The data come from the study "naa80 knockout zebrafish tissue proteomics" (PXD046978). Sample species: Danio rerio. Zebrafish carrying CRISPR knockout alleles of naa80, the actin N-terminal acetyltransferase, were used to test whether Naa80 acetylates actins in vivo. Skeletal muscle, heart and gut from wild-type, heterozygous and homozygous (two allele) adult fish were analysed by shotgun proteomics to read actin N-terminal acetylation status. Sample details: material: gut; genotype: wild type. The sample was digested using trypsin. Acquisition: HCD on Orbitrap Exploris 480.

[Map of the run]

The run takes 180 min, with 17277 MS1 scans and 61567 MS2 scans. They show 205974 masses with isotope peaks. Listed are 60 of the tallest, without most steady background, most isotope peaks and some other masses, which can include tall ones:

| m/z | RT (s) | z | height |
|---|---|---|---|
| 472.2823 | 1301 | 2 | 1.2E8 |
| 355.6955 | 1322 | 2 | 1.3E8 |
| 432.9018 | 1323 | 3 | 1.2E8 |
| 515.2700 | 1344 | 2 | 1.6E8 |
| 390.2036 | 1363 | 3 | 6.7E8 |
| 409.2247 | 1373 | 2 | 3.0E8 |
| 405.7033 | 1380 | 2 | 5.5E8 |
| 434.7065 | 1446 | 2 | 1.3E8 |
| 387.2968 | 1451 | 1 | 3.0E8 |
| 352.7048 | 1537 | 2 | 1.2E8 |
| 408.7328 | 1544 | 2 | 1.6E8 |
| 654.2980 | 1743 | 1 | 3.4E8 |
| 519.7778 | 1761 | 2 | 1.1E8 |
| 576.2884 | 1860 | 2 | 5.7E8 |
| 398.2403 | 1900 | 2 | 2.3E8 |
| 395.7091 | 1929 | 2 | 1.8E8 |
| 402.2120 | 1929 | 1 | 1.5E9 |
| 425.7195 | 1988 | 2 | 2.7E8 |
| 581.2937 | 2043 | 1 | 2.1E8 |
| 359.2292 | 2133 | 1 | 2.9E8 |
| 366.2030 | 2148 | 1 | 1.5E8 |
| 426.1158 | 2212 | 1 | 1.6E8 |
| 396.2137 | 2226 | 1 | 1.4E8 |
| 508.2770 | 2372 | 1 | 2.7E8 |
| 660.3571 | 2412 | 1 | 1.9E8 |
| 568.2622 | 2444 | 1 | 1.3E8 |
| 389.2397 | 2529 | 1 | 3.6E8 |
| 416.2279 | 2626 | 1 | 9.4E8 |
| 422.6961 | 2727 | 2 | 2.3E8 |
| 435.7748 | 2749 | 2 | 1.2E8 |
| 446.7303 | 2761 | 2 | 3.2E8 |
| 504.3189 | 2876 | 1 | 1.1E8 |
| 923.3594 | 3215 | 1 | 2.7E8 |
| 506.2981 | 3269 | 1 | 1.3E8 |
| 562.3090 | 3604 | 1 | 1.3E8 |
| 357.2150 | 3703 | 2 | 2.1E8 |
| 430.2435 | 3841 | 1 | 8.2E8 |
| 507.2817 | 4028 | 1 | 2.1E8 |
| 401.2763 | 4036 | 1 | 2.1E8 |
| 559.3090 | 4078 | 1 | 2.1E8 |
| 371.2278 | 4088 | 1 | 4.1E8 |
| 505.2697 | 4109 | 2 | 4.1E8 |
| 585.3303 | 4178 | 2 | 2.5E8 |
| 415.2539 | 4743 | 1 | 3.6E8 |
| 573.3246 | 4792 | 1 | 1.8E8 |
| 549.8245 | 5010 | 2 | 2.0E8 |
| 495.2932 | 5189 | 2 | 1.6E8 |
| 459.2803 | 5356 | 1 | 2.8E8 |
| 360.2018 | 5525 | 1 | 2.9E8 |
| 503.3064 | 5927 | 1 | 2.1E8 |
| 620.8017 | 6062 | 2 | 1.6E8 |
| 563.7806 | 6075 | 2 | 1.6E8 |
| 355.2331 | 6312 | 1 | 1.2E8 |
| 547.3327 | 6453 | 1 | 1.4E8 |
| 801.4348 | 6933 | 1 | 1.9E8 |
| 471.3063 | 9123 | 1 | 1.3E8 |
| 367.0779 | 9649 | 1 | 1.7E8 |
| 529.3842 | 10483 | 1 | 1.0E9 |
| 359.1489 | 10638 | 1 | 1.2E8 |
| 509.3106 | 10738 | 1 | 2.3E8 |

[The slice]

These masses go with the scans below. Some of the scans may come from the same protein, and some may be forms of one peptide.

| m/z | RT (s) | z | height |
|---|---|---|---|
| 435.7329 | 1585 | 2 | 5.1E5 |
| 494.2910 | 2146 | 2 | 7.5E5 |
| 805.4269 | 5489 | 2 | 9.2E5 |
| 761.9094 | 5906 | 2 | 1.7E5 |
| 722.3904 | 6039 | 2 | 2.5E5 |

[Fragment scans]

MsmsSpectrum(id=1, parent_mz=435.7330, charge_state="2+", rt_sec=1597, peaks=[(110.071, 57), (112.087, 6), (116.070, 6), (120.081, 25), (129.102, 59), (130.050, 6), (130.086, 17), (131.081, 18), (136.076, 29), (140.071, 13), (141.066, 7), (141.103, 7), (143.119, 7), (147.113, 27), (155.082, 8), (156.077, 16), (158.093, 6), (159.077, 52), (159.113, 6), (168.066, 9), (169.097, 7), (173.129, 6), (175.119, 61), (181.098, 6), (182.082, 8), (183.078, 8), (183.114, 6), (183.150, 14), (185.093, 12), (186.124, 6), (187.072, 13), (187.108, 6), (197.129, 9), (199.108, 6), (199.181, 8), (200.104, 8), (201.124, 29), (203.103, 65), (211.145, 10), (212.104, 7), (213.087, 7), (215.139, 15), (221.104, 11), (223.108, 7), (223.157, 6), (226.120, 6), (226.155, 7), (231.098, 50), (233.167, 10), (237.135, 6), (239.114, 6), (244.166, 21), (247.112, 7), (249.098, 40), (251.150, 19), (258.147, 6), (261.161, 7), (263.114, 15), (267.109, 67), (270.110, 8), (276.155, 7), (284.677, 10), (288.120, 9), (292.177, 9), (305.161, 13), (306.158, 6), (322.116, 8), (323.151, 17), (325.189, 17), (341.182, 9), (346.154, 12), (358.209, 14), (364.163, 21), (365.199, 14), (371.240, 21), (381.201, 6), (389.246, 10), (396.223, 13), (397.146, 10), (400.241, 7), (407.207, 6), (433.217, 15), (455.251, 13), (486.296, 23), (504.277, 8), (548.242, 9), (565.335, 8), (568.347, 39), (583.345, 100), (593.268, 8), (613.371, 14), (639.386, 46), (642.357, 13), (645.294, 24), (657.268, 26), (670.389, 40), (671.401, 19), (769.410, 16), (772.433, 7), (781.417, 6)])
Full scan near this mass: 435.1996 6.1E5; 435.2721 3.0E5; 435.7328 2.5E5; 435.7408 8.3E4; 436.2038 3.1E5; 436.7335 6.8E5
Sequence: TGEPPLEK (high)
From: Cytochrome P450 8B2 (cyp8b1.2, A8KBX6)
Peaks accounted for: 147.113 y1 | 276.155 y2 | 389.246 y3 | 486.296 y4 | 583.345 y5 | 292.177 y5^2 | 769.410 y7 | 159.077 b2 | 288.120 b3 | 129.102 y1-18 | 130.086 y1-17 | 258.147 y2-18 | 565.335 y5-18 | 141.066 b2-18 | 270.110 b3-18 | 131.081 a2

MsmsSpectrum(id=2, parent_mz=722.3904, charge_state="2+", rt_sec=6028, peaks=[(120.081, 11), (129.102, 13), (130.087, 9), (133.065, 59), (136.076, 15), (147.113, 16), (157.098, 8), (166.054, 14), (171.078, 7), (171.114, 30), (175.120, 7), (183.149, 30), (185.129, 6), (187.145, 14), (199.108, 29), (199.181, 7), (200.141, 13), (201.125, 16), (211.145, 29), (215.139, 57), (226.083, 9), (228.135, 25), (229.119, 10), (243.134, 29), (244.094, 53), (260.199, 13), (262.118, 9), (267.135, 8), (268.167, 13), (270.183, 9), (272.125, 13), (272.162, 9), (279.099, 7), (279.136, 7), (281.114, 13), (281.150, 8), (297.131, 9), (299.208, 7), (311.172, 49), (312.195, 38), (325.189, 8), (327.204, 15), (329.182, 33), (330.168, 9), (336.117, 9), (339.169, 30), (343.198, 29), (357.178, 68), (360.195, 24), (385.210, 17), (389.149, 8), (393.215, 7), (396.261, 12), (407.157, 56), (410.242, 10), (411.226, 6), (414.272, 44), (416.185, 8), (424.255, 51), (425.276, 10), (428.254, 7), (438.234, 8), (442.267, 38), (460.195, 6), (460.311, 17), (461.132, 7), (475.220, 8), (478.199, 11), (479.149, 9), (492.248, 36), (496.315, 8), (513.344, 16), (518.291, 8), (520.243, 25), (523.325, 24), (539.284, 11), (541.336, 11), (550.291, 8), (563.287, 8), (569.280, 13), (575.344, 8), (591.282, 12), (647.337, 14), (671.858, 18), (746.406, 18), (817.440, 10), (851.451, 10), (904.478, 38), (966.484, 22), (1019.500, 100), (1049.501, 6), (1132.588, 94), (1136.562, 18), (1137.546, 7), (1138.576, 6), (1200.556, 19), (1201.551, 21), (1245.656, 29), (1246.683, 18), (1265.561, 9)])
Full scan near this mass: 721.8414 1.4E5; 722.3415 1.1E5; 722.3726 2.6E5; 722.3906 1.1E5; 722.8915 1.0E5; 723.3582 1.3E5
Sequence: TPILDSAVEETLR (high)
From: Cytochrome P450 8B2 (cyp8b1.2, A8KBX6)
Peaks accounted for: 175.120 y1 | 518.291 y4 | 647.337 y5 | 746.406 y6 | 817.440 y7 | 904.478 y8 | 1019.500 y9 | 1132.588 y10 | 1245.656 y11 | 671.858 y12^2 | 199.108 b2 | 312.195 b3 | 425.276 b4 | 1138.576 b11-18 | 171.114 a2

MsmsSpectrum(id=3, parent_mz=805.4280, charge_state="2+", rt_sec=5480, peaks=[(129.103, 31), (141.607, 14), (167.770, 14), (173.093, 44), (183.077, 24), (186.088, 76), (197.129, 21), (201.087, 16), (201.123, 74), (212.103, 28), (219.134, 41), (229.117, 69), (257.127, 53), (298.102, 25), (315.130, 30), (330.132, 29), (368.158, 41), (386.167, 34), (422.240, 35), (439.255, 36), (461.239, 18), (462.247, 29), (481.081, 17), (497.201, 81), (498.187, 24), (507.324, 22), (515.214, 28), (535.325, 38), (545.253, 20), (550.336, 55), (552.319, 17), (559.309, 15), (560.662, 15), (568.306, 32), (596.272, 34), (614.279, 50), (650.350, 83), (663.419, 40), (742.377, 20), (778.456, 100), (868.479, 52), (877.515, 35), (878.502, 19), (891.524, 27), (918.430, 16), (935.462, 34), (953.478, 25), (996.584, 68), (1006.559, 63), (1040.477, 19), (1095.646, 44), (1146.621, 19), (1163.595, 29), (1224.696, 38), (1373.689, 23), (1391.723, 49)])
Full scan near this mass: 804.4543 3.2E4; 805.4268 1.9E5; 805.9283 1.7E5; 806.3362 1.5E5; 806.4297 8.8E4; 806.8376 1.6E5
Sequence: EAGQEVKPGGPLIDLS (high)
From: Cytochrome P450 8B2 (cyp8b1.2, A8KBX6)
Peaks accounted for: 219.134 y2 | 868.479 y9 | 996.584 y10 | 1095.646 y11 | 1224.696 y12 | 201.087 b2 | 386.167 b4 | 515.214 b5 | 614.279 b6 | 742.377 b7 | 953.478 b10 | 1163.595 b12 | 1391.723 b14 | 201.123 y2-18 | 183.077 b2-18 | 368.158 b4-18 | 497.201 b5-18 | 498.187 b5-17 | 596.272 b6-18 | 935.462 b10-18 | 1373.689 b14-18 | 173.093 a2 | 186.088 int(GQ) | 212.103 int(PGG) | 257.127 int(AGQ) | 315.130 int(GQE) | 422.240 int(PGGPL) | 439.255 int(PLID) | 535.325 int(PGGPLI)

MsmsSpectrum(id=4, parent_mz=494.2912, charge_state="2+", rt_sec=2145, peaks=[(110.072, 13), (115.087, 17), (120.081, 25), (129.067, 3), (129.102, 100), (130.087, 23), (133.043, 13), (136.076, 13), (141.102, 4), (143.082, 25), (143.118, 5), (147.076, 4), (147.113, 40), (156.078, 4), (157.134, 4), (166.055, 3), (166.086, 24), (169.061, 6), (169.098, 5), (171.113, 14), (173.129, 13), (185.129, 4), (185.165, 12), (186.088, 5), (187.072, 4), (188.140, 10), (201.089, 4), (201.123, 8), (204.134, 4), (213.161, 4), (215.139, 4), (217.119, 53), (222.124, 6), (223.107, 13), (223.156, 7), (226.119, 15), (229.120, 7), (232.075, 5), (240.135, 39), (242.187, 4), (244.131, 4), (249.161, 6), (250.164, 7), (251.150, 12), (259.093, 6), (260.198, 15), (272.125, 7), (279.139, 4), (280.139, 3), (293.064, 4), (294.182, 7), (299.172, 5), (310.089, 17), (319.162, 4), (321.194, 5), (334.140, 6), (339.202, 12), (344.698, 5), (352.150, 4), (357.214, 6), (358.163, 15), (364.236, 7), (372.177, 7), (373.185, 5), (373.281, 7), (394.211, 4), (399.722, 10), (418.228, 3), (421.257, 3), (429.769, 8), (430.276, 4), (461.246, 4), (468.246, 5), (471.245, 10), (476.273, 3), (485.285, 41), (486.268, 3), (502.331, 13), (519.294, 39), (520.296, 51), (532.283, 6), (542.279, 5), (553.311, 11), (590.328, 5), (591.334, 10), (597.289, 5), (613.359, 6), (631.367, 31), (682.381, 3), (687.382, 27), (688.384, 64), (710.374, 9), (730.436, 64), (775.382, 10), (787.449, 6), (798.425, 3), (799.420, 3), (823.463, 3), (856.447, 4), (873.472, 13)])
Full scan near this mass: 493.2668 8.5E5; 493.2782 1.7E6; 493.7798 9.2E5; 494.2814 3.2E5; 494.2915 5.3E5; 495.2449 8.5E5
Sequence: EKVEELLK (fairly high)
Peaks accounted for: 147.113 y1 | 260.198 y2 | 373.281 y3 | 631.367 y5 | 730.436 y6 | 429.769 y7^2 | 357.214 b3 | 129.102 y1-18 | 130.087 y1-17 | 242.187 y2-18 | 613.359 y5-18 | 421.257 y7-17^2 | 240.135 b2-18 | 339.202 b3-18 | 468.246 b4-18 | 597.289 b5-18 | 710.374 b6-18 | 823.463 b7-18 | 485.285 parent-18^2 | 358.163 int(VEE) | 372.177 int(EEL) | 471.245 int(VEEL)

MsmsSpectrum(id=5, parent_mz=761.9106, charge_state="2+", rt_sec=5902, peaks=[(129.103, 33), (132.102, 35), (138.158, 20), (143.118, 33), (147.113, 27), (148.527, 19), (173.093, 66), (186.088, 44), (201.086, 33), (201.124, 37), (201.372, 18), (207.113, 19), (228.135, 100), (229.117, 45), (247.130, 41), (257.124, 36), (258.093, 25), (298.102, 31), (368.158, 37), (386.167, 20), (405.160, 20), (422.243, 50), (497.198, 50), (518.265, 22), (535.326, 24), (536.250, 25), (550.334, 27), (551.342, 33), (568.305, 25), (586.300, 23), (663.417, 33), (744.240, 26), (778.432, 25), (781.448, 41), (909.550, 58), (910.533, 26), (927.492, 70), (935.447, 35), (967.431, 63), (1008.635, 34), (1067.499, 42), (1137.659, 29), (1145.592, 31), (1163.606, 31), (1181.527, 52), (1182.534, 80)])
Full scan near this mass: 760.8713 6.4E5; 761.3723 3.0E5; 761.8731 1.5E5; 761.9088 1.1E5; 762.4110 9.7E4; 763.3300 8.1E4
Against scan 3, this peptide measures about 87.03 Da lighter. The peaks in common include that scan's b2, b4 and b12. Moved by the same mass: that scan's y2 to 132.102 (y1 here), y9 to 781.448 (y8 here), y10 to 909.550 (y9 here), y12 to 1137.659 (y11 here).
Sequence: EAGQEVKPGGPLIDL (high)
From: Cytochrome P450 8B2 (cyp8b1.2, A8KBX6)
Peaks accounted for: 132.102 y1 | 247.130 y2 | 781.448 y8 | 909.550 y9 | 1137.659 y11 | 201.086 b2 | 386.167 b4 | 1163.606 b12 | 229.117 y2-18 | 368.158 b4-18 | 497.198 b5-18 | 935.447 b10-18 | 1145.592 b12-18 | 173.093 a2 | 257.124 int(AGQ) | 422.243 int(PGGPL) | 535.326 int(PGGPLI)

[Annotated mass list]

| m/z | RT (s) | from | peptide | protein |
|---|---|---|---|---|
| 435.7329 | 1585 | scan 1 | TGEPPLEK | cyp8b1.2 |
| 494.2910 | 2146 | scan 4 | EKVEELLK | - |
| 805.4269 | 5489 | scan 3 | EAGQEVKPGGPLIDLS | cyp8b1.2 |
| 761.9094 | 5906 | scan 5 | EAGQEVKPGGPLIDL | cyp8b1.2 |
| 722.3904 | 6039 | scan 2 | TPILDSAVEETLR | cyp8b1.2 |

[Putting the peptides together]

- Scans 1, 2, 3 and 5: 4 peptides of Cytochrome P450 8B2 (cyp8b1.2, A8KBX6). These scans cover residues 30-37, 331-346 and 353-365 of its 514 residues.